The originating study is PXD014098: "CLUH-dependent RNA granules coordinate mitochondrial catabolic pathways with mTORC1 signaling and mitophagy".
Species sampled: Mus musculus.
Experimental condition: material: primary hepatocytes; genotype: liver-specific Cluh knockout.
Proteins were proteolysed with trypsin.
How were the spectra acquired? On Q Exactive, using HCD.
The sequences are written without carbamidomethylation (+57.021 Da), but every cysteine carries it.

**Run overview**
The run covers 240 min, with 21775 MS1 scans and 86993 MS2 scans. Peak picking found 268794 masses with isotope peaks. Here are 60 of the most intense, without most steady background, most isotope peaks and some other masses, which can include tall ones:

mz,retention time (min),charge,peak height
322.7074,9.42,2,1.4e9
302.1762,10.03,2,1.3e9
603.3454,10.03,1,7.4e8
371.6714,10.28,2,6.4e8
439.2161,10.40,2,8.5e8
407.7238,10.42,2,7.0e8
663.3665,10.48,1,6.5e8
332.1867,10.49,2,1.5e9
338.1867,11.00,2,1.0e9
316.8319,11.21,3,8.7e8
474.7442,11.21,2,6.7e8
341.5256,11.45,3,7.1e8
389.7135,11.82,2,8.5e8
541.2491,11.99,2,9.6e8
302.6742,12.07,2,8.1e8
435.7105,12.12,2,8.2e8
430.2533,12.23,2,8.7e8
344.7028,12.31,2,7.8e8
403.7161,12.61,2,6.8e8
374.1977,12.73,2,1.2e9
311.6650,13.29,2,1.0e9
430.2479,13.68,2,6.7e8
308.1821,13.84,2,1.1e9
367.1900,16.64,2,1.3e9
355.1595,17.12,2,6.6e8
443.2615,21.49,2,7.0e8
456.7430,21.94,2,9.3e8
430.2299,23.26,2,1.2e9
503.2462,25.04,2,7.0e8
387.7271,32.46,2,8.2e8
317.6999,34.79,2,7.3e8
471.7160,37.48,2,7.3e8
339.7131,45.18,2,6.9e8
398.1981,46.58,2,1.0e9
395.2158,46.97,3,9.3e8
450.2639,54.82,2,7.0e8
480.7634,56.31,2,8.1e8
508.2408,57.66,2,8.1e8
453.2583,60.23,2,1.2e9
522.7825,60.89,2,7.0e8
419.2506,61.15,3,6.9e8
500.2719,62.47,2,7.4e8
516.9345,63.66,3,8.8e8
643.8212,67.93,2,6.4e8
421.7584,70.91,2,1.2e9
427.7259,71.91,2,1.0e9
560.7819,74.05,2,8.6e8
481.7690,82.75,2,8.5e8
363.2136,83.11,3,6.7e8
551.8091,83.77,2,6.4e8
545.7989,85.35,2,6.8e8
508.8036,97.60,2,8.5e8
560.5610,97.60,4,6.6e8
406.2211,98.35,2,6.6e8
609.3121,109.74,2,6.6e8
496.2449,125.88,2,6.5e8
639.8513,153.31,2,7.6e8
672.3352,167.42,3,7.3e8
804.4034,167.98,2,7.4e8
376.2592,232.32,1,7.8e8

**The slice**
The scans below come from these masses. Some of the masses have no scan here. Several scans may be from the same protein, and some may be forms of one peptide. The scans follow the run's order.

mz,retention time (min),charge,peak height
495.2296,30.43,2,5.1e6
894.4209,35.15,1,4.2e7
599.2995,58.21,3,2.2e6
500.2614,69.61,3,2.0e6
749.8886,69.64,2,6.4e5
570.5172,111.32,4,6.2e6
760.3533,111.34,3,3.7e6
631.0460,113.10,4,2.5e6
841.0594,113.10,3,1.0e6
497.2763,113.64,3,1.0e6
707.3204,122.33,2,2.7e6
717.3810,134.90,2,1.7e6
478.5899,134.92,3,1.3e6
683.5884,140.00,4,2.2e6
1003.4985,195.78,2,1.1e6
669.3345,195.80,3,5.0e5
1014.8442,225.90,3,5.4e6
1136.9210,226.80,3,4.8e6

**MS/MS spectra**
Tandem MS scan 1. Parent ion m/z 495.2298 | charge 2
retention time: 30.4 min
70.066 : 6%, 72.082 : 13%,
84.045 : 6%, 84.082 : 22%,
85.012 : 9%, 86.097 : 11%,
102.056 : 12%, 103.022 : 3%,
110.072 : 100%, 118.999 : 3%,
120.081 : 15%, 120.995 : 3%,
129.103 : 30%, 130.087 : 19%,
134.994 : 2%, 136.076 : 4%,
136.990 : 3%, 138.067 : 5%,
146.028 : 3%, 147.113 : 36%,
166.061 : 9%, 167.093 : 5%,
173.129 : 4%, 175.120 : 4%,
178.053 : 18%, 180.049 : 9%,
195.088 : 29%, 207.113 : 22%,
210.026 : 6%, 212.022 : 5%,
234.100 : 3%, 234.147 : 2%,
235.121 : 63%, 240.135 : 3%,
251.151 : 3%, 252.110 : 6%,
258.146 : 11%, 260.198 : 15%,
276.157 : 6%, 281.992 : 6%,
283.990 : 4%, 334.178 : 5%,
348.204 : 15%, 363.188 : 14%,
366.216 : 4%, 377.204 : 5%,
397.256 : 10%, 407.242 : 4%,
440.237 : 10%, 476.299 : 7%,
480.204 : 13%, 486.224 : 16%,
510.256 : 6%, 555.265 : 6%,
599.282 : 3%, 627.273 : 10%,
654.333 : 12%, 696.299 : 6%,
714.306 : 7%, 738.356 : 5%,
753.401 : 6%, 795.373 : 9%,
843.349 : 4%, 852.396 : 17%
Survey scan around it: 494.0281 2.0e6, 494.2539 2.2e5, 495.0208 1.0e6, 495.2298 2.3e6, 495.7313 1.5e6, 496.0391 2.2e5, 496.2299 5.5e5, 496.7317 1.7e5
Peak labels:
y1 +K: 147.11
y2 +E: 276.16
y3 +S: 363.19
y4 +F: 510.26
y6 +PM: 738.36
y7 +G: 795.37
y8 +G: 852.40
b2 +HG: 195.09
b3 +G: 252.11
b5 +PM: 480.20
b6 +F: 627.27
b7 +S: 714.31
b8 +E: 843.35
y1-H2O: 129.10
y1-NH3: 130.09
y2-H2O: 258.15
b3-H2O: 234.10
b7-H2O: 696.30
a2: 167.09
a6: 599.28
precursor-H2O²⁺: 486.22
imm(P): 70.07
imm(E-H2O): 84.05
imm(K-NH3): 84.08
imm(E): 102.06
imm(H): 110.07
imm(F): 120.08
Suggested sequence: HGGPMFSEK
ID confidence: almost certain

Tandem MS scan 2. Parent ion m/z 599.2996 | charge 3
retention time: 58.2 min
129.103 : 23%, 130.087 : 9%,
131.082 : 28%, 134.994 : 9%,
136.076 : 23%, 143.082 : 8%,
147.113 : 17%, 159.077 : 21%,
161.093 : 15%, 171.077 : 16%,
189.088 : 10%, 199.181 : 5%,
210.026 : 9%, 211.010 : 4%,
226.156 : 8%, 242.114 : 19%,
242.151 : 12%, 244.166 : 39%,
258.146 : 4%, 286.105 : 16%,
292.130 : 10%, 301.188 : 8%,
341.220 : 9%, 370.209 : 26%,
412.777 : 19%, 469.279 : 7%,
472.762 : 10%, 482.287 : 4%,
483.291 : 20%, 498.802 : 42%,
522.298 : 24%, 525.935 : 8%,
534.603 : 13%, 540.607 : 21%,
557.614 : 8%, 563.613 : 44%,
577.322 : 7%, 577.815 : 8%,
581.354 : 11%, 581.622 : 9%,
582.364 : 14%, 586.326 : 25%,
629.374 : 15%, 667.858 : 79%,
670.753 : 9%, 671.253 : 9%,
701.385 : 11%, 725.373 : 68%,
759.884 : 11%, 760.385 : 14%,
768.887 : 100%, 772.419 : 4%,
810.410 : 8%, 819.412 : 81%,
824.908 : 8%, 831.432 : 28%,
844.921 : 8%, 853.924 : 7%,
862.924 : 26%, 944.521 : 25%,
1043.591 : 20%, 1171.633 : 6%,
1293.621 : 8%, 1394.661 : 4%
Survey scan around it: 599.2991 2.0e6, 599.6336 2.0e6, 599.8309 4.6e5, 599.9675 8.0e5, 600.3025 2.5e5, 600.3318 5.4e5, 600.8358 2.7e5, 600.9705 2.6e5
Peak labels:
y1 +K: 147.11
y2 +P: 244.17
y5 +RQT: 629.37
y7 +SD: 831.43
y8 +I: 944.52
y8²⁺: 472.76
y9 +V: 1043.59
y9²⁺: 522.30
y10²⁺ +Q: 586.33
y11²⁺ +Y: 667.86
y12²⁺ +D: 725.37
y13²⁺ +S: 768.89
y14²⁺ +T: 819.41
y15²⁺ +S: 862.92
b2 +AS: 159.08
y1-H2O: 129.10
y1-NH3: 130.09
y2-H2O: 226.16
y10-H2O²⁺: 577.32
y10-NH3²⁺: 577.82
y13-H2O²⁺: 759.88
y14-H2O²⁺: 810.41
y15-H2O²⁺: 853.92
b3-H2O: 242.11
a2: 131.08
internal-ST-CO: 161.09
internal-ST-H2O: 171.08
internal-ST: 189.09
internal-YQ: 292.13
internal-QVI: 341.22
imm(Y): 136.08
y13-H2O²⁺ isotope: 760.39
Suggested sequence: ASTSDYQVISDRQTPK
ID confidence: almost certain

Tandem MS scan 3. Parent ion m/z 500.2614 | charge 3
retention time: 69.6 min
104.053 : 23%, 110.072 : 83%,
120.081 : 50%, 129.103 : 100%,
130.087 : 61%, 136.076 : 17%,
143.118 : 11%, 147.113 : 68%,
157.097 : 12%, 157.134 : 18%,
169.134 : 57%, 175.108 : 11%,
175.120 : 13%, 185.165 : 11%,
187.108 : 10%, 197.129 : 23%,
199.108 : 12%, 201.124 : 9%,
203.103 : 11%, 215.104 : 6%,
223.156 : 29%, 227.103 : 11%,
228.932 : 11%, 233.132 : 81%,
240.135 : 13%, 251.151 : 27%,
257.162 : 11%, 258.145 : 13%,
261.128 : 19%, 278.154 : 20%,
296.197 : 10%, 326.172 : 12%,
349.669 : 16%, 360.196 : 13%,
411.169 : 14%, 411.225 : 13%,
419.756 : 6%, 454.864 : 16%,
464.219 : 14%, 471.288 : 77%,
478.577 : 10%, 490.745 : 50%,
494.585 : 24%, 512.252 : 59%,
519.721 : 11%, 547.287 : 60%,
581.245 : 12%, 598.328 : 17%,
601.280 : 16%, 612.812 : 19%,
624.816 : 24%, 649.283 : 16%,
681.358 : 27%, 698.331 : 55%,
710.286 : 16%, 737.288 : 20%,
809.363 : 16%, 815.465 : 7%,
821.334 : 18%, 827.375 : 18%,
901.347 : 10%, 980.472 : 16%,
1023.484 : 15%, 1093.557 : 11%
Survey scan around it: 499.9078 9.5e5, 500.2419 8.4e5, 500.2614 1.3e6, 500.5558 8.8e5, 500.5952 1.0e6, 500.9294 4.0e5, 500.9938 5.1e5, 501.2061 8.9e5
Peak labels:
y1 +K: 147.11
y10²⁺: 624.82
y11²⁺ +L: 681.36
b2 +HL: 251.15
b8: 980.47
b8²⁺: 490.75
b9 +I: 1093.56
b9²⁺: 547.29
b10²⁺ +M: 612.81
y1-H2O: 129.10
y1-NH3: 130.09
y2-H2O: 257.16
y2-NH3: 258.15
a2: 223.16
precursor-NH3³⁺: 494.59
imm(M): 104.05
imm(H): 110.07
Suggested sequence: HLESRVEEIMQK
ID confidence: almost certain

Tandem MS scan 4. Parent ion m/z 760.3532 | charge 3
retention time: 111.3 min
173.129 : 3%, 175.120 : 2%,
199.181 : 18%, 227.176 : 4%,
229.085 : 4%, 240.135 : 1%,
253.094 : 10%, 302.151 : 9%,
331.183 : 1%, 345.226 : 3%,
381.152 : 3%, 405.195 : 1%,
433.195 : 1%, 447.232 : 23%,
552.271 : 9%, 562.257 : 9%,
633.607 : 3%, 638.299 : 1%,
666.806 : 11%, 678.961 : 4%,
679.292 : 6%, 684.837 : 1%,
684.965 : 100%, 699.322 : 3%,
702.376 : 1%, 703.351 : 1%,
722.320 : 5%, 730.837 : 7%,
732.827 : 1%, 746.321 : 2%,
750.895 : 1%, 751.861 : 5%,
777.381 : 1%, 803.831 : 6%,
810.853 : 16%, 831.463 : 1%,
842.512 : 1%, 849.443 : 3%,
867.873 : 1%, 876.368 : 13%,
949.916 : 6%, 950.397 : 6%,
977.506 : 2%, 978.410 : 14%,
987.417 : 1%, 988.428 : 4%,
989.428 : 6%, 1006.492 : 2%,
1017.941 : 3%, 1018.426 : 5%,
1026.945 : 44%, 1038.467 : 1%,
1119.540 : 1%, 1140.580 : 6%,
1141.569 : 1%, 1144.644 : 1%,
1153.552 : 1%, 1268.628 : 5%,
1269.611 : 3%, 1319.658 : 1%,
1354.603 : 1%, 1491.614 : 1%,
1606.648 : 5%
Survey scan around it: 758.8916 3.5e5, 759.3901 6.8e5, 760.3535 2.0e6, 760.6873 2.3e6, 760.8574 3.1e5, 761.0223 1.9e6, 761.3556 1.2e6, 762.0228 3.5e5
Peak labels:
y1 +R: 175.12
y5: 447.23
y6 +N[Deamidated]: 562.26
y7 +H: 699.32
y10²⁺ +FTR: 552.27
y12²⁺ +GD: 638.30
y13²⁺ +G: 666.81
y14²⁺ +Q: 730.84
y15²⁺ +C: 810.85
y16²⁺ +M: 876.37
y17²⁺ +F: 949.92
y18²⁺ +G: 978.41
y19²⁺ +P: 1026.95
y19³⁺: 684.97
b2 +II: 227.18
y14-NH3²⁺: 722.32
y16-NH3²⁺: 867.87
y19-H2O²⁺: 1017.94
y19-NH3²⁺: 1018.43
a2: 199.18
internal-HN[Deamidated]: 253.09
internal-PGF: 302.15
internal-PGFM: 433.20
Suggested sequence: IIPGFMCQGGDFTRHN[Deamidated]GTGGR
ID confidence: almost certain

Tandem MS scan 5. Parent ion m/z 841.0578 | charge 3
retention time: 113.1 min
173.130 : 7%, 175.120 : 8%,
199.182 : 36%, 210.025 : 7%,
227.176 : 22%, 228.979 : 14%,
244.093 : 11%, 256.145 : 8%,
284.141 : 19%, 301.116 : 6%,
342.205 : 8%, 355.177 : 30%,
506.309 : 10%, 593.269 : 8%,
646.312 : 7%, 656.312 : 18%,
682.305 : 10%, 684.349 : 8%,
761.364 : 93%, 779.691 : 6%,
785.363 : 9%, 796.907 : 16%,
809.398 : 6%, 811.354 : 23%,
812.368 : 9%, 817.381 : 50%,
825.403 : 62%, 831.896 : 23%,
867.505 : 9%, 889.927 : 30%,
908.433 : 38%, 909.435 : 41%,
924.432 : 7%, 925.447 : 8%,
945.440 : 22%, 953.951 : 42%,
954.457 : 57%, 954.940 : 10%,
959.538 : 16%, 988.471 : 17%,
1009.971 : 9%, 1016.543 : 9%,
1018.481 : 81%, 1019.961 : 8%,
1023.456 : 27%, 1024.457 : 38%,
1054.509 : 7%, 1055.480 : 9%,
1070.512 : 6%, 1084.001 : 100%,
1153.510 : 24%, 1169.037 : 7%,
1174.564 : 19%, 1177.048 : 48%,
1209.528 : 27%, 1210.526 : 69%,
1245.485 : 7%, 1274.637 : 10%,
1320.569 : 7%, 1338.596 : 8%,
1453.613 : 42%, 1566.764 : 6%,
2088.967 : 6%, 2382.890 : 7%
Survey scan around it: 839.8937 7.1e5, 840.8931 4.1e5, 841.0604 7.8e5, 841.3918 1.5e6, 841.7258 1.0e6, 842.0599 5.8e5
Peak labels:
y12²⁺: 796.91
y13²⁺ +G: 825.40
y14²⁺ +E: 889.93
y15²⁺ +Q: 953.95
y16²⁺ +E: 1018.48
y17²⁺ +M: 1084.00
y18²⁺ +W: 1177.05
y19³⁺ +P: 817.38
b3 +APW: 355.18
y15-NH3²⁺: 945.44
y16-NH3²⁺: 1009.97
y15²⁺ isotope: 954.46
Suggested sequence: APWMEQEGPEYWERETQRAK
ID confidence: highly likely
Probable second peptide in the scan: ILDQGEDFPASEMAR/2 at m/z 839.89, with y1 175.12, b2 227.18, b3 342.21, y5 593.27, y7 761.36, y8 908.43, y9 1023.46, y11 1209.53

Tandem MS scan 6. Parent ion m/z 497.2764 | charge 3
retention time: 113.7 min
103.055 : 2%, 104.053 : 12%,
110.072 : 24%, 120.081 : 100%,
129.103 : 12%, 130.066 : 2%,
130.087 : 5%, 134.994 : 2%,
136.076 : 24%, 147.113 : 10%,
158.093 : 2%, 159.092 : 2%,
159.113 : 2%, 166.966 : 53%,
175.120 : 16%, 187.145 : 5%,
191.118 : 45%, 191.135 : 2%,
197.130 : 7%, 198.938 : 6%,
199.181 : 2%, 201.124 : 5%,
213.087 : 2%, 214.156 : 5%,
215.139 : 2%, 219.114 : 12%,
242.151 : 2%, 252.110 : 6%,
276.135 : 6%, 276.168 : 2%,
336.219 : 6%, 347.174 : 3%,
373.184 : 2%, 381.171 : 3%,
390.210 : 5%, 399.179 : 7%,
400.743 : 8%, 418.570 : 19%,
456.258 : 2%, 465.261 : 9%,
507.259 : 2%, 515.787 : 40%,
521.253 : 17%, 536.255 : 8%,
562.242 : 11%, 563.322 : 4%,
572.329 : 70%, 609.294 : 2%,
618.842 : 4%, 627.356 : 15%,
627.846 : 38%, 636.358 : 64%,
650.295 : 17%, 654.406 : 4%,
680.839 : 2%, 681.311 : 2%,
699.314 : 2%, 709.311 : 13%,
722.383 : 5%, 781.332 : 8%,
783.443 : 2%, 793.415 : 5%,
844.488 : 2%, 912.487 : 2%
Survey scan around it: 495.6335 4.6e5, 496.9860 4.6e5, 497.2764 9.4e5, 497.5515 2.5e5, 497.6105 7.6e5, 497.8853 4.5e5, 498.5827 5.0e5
Peak labels:
y1 +R: 175.12
y5²⁺: 336.22
y6²⁺ +E: 400.74
y7²⁺ +E: 465.26
y8²⁺ +T: 515.79
y9²⁺ +L: 572.33
y10²⁺ +Q: 636.36
b2 +AF: 219.11
b3 +Q: 347.17
y1-NH3: 158.09
y5-NH3: 654.41
y6-NH3: 783.44
y7-NH3: 912.49
y7-H2O²⁺: 456.26
y9-H2O²⁺: 563.32
y10-H2O²⁺: 627.36
y10-NH3²⁺: 627.85
a2: 191.12
internal-LT-CO: 187.15
internal-LT-H2O: 197.13
internal-QL-CO: 214.16
internal-LT: 215.14
internal-QL: 242.15
internal-FQ: 276.14
imm(F): 120.08
Suggested sequence: AFQLTEENIRLR
ID confidence: almost certain

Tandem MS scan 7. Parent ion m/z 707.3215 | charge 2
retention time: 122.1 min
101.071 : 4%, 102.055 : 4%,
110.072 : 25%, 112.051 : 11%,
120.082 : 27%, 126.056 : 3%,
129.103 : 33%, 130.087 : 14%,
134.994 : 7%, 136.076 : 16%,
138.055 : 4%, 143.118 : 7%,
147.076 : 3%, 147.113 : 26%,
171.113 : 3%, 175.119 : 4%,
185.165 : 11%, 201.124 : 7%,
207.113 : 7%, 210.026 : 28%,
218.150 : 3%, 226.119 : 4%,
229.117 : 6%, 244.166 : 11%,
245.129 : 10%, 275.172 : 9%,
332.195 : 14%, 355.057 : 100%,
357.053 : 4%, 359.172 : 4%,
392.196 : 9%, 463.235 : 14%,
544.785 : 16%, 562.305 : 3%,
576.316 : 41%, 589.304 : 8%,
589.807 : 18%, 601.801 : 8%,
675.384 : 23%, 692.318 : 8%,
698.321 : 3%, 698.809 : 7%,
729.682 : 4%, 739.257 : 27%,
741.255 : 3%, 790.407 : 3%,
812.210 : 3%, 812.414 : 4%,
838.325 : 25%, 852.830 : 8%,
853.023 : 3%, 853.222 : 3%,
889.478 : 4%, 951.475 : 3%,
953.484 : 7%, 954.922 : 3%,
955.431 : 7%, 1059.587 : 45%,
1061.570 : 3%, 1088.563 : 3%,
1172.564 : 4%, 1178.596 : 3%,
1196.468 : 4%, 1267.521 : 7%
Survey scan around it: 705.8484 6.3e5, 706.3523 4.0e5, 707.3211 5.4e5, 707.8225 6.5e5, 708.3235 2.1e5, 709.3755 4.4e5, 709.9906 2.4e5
Peak labels: none made
Suggested sequence: not identified

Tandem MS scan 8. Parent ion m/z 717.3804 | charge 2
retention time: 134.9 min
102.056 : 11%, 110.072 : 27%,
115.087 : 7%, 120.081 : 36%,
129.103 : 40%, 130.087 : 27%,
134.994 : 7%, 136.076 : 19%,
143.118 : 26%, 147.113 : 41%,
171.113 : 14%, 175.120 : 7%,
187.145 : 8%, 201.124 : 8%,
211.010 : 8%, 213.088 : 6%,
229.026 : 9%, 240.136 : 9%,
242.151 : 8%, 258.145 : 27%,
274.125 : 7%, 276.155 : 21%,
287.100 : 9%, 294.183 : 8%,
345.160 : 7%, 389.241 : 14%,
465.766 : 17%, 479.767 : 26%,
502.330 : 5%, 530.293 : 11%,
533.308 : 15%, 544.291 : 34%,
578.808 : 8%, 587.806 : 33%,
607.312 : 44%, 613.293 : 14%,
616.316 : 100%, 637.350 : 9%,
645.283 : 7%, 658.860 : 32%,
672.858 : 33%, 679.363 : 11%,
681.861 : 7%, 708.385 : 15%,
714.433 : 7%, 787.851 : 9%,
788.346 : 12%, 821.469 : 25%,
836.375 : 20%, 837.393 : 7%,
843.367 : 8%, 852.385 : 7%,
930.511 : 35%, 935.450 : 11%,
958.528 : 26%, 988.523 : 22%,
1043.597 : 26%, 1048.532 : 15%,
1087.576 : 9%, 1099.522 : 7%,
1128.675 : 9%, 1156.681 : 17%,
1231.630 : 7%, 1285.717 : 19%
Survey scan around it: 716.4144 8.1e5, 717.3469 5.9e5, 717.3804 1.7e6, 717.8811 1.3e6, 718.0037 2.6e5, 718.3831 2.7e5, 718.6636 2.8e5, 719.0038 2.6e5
Peak labels:
y6: 613.29
b2 +GL: 171.11
b5 +FYR: 637.35
b7 +LA: 821.47
b8 +H: 958.53
b8²⁺: 479.77
b9 +E: 1087.58
b9²⁺: 544.29
b10²⁺ +S: 587.81
b11 +G: 1231.63
b11²⁺: 616.32
b12²⁺ +L: 672.86
y3-H2O: 242.15
b10-H2O²⁺: 578.81
b11-H2O²⁺: 607.31
a2: 143.12
precursor-H2O²⁺: 708.39
internal-SGL-H2O: 240.14
internal-SGL: 258.15
imm(E): 102.06
imm(H): 110.07
imm(F): 120.08
imm(Y): 136.08
Suggested sequence: GLFYRLAHESGLA
ID confidence: almost certain

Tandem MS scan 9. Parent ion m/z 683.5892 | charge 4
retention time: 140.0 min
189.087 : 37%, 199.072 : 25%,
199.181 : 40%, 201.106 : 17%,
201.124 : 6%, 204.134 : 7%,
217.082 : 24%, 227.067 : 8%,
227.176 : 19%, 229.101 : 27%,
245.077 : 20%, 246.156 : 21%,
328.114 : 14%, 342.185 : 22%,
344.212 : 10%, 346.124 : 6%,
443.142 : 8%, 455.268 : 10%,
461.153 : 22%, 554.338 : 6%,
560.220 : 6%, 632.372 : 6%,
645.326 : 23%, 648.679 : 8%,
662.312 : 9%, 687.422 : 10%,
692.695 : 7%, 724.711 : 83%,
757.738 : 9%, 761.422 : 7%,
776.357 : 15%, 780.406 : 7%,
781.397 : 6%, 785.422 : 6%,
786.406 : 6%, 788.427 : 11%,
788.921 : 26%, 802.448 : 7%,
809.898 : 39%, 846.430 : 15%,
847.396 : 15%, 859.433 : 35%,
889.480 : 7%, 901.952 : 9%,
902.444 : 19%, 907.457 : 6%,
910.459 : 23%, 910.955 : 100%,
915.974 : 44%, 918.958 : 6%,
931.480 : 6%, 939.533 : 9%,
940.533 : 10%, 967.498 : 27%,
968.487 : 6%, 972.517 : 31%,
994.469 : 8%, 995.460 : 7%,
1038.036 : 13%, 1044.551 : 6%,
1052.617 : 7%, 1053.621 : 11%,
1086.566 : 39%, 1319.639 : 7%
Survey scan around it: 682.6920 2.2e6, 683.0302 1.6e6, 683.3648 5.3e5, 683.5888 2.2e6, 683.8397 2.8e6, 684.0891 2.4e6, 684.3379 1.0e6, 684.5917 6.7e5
Peak labels:
y2 +GK: 204.13
y6: 687.42
y6²⁺: 344.21
y7 +D: 802.45
y8 +E: 931.48
y11 +CDL: 1319.64
y13²⁺ +NK: 781.40
y14²⁺ +G: 809.90
y15²⁺ +V: 859.43
y16²⁺ +L: 915.97
y17²⁺ +I: 972.52
y17³⁺: 648.68
y18²⁺ +M: 1038.04
y19²⁺ +P: 1086.57
y19³⁺: 724.71
y20³⁺ +V: 757.74
b2 +DT: 217.08
b3 +E: 346.12
b4 +D: 461.15
b5 +V: 560.22
y7-NH3: 785.42
y16-NH3²⁺: 907.46
b2-H2O: 199.07
b3-H2O: 328.11
b4-H2O: 443.14
a2: 189.09
internal-IL-CO: 199.18
internal-PM-CO: 201.11
internal-ED-H2O: 227.07
internal-IL: 227.18
internal-PM: 229.10
internal-ED: 245.08
internal-PMI: 342.19
internal-PMIL: 455.27
internal-PMILV: 554.34
Suggested sequence: DTEDVPMILVGNKCDLEDERVVGK
ID confidence: almost certain

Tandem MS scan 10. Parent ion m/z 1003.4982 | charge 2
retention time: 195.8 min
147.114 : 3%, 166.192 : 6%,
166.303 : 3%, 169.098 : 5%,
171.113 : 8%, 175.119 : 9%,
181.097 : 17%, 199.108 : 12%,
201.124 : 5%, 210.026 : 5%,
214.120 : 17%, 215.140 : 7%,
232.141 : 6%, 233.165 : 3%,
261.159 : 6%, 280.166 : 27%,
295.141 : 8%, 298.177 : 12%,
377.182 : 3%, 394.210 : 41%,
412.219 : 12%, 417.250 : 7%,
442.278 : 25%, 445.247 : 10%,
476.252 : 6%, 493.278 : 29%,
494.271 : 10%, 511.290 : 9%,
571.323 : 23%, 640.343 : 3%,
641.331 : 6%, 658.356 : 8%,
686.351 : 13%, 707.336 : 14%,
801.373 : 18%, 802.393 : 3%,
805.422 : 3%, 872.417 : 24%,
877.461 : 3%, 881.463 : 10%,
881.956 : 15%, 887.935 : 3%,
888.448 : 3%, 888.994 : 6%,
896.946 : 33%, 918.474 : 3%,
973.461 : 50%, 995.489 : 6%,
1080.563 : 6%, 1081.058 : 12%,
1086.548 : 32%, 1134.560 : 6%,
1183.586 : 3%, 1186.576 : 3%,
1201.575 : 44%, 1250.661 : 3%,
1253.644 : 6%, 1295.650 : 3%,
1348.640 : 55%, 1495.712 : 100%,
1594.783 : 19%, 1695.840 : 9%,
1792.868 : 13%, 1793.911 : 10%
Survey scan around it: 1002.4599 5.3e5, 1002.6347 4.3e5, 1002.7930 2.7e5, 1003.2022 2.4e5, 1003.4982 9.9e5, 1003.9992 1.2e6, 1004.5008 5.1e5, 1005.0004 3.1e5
Peak labels:
y1 +R: 175.12
y2 +G: 232.14
y4 +PL: 442.28
y5 +E: 571.32
y6 +D: 686.35
y7 +D: 801.37
y8 +A: 872.42
y9 +T: 973.46
y10 +I: 1086.55
y11 +D: 1201.58
y12 +F: 1348.64
y13 +F: 1495.71
y14 +V: 1594.78
y15 +T: 1695.84
y16 +P: 1792.87
y16²⁺: 896.95
b2 +VN: 214.12
b4 +PT: 412.22
b5 +V: 511.29
b6 +F: 658.36
b7 +F: 805.42
y16-H2O²⁺: 887.94
b4-H2O: 394.21
b5-H2O: 493.28
b6-H2O: 640.34
b6-NH3: 641.33
internal-LG: 171.11
internal-PT-H2O: 181.10
internal-PT: 199.11
internal-TV: 201.12
internal-IT: 215.14
internal-PTV-H2O: 280.17
internal-PTV: 298.18
internal-PTVF: 445.25
Suggested sequence: VNPTVFFDITADDEPLGR
ID confidence: almost certain

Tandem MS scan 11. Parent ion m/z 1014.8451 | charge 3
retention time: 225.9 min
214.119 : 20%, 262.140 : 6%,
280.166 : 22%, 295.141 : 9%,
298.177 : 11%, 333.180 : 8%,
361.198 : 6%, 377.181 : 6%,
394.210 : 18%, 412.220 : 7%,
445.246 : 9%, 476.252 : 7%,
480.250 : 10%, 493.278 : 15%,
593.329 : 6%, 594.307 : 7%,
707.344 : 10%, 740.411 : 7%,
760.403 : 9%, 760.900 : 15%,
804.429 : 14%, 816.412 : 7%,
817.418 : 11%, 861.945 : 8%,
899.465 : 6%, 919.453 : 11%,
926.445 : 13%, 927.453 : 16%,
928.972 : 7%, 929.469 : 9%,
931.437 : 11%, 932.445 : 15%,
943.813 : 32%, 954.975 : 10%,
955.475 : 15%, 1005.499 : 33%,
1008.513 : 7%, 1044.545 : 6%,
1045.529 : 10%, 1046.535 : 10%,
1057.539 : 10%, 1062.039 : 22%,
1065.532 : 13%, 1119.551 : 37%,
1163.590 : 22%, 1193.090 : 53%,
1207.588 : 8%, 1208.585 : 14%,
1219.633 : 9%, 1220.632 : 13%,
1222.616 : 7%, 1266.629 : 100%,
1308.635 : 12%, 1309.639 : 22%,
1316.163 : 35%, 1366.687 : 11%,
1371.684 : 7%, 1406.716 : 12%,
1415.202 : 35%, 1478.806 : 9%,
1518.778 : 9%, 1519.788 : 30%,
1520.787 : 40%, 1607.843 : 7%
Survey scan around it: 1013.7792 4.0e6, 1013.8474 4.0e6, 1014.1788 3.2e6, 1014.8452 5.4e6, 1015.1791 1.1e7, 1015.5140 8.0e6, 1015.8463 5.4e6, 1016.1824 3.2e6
Against scan 10, this peptide measures about 1036.53 Da heavier. Shared peaks include scan 10's b2 and b4. Moved by the same mass, divided by the ion's charge: that scan's y4 to 1478.81 (y13 here), y5 to 1607.84 (y14 here), y16²⁺ to 1415.20 (y25²⁺ here).
Peak labels:
y2 +DK: 262.14
y3 +A: 333.18
y4 +F: 480.25
y5 +L: 593.33
y13: 1478.81
y14 +E: 1607.84
y14²⁺: 804.43
y15²⁺ +D: 861.95
y16²⁺ +D: 919.45
y17²⁺ +A: 954.98
y18²⁺ +T: 1005.50
y19²⁺ +I: 1062.04
y20²⁺ +D: 1119.55
y21²⁺ +F: 1193.09
y22²⁺ +F: 1266.63
y23²⁺ +V: 1316.16
y24²⁺ +T: 1366.69
y25²⁺ +P: 1415.20
y25³⁺: 943.81
b2 +VN: 214.12
b4 +PT: 412.22
y25-NH3²⁺: 1406.72
b4-H2O: 394.21
b5-H2O: 493.28
internal-PTV-H2O: 280.17
internal-PTV: 298.18
internal-PTVF: 445.25
internal-PTVFFD: 707.34
y17²⁺ isotope: 955.48
Suggested sequence: VNPTVFFDITADDEPLGRVSFELFADK
ID confidence: almost certain

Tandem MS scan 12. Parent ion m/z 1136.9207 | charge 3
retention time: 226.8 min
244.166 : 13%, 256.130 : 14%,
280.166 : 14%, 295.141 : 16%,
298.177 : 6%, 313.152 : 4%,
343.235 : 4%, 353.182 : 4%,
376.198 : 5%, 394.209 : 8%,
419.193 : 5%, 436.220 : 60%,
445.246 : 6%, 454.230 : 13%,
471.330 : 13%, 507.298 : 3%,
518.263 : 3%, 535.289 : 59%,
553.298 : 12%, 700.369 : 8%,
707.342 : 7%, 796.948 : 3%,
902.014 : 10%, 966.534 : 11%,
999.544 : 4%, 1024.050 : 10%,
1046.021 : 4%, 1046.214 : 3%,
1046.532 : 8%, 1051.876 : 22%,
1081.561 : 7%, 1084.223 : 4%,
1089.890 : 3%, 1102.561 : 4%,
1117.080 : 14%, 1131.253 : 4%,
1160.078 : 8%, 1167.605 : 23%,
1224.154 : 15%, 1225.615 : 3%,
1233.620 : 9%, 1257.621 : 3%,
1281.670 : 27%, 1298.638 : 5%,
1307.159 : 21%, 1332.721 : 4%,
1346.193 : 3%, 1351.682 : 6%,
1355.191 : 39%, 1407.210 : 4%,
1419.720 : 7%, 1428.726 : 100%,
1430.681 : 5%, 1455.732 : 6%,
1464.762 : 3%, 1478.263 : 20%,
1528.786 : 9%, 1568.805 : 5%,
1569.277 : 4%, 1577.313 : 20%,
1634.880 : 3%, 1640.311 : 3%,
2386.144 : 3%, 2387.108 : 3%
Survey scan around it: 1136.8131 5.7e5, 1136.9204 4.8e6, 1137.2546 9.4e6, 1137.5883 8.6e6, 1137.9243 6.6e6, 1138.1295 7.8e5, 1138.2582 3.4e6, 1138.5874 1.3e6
Peak labels:
y2 +PK: 244.17
y3 +V: 343.24
y4 +K: 471.33
y14²⁺: 796.95
y16²⁺ +PL: 902.01
y17²⁺ +E: 966.53
y18²⁺ +D: 1024.05
y19²⁺ +D: 1081.56
y20²⁺ +A: 1117.08
y21²⁺ +T: 1167.61
y22²⁺ +I: 1224.15
y23²⁺ +D: 1281.67
y24²⁺ +F: 1355.19
y25²⁺ +F: 1428.73
y26²⁺ +V: 1478.26
y27²⁺ +T: 1528.79
y28²⁺ +P: 1577.31
y28³⁺: 1051.88
y29³⁺ +N: 1089.89
b2 +[Acetyl]-VN: 256.13
b3 +P: 353.18
b4 +T: 454.23
b5 +V: 553.30
b6 +F: 700.37
y24-H2O²⁺: 1346.19
y25-H2O²⁺: 1419.72
y28-NH3²⁺: 1568.81
b4-H2O: 436.22
b5-H2O: 535.29
precursor-NH3³⁺: 1131.25
internal-PTV-H2O: 280.17
internal-NPT-H2O: 295.14
internal-PTV: 298.18
internal-NPT: 313.15
internal-PTVF: 445.25
internal-PTVFFD: 707.34
Suggested sequence: [Acetyl]-VNPTVFFDITADDEPLGRVSFELFADKVPK
ID confidence: almost certain

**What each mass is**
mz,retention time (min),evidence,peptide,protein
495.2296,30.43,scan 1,HGGPMFSEK,Rab43
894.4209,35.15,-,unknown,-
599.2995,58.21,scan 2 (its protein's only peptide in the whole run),ASTSDYQVISDRQTPK,Nup35 (rests on one peptide)
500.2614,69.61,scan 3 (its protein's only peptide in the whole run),HLESRVEEIMQK,Ppm1b (rests on one peptide)
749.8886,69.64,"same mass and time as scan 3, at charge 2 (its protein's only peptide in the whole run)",HLESRVEEIMQK,Ppm1b (rests on one peptide)
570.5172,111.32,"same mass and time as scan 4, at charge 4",IIPGFMCQGGDFTRHN[Deamidated]GTGGR,Ppia
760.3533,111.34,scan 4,IIPGFMCQGGDFTRHN[Deamidated]GTGGR,Ppia
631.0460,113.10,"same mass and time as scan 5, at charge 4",APWMEQEGPEYWERETQRAK,H2-Q10
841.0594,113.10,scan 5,APWMEQEGPEYWERETQRAK,H2-Q10
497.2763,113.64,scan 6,AFQLTEENIRLR,Mtpap
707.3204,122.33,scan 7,unknown,-
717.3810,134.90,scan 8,GLFYRLAHESGLA,Abcc6
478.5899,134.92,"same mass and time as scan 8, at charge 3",GLFYRLAHESGLA,Abcc6
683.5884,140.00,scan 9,DTEDVPMILVGNKCDLEDERVVGK,Rap1a
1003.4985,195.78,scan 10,VNPTVFFDITADDEPLGR,Ppia
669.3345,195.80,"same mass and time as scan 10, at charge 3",VNPTVFFDITADDEPLGR,Ppia
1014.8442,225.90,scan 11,VNPTVFFDITADDEPLGRVSFELFADK,Ppia
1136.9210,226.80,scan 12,[Acetyl]-VNPTVFFDITADDEPLGRVSFELFADKVPK,Ppia

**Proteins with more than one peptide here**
- Scans 4, 10, 11 and 12: 4 peptides of Peptidyl-prolyl cis-trans isomerase A (Ppia, P17742). These scans cover residues 2-31 and 56-76 of its 164 residues.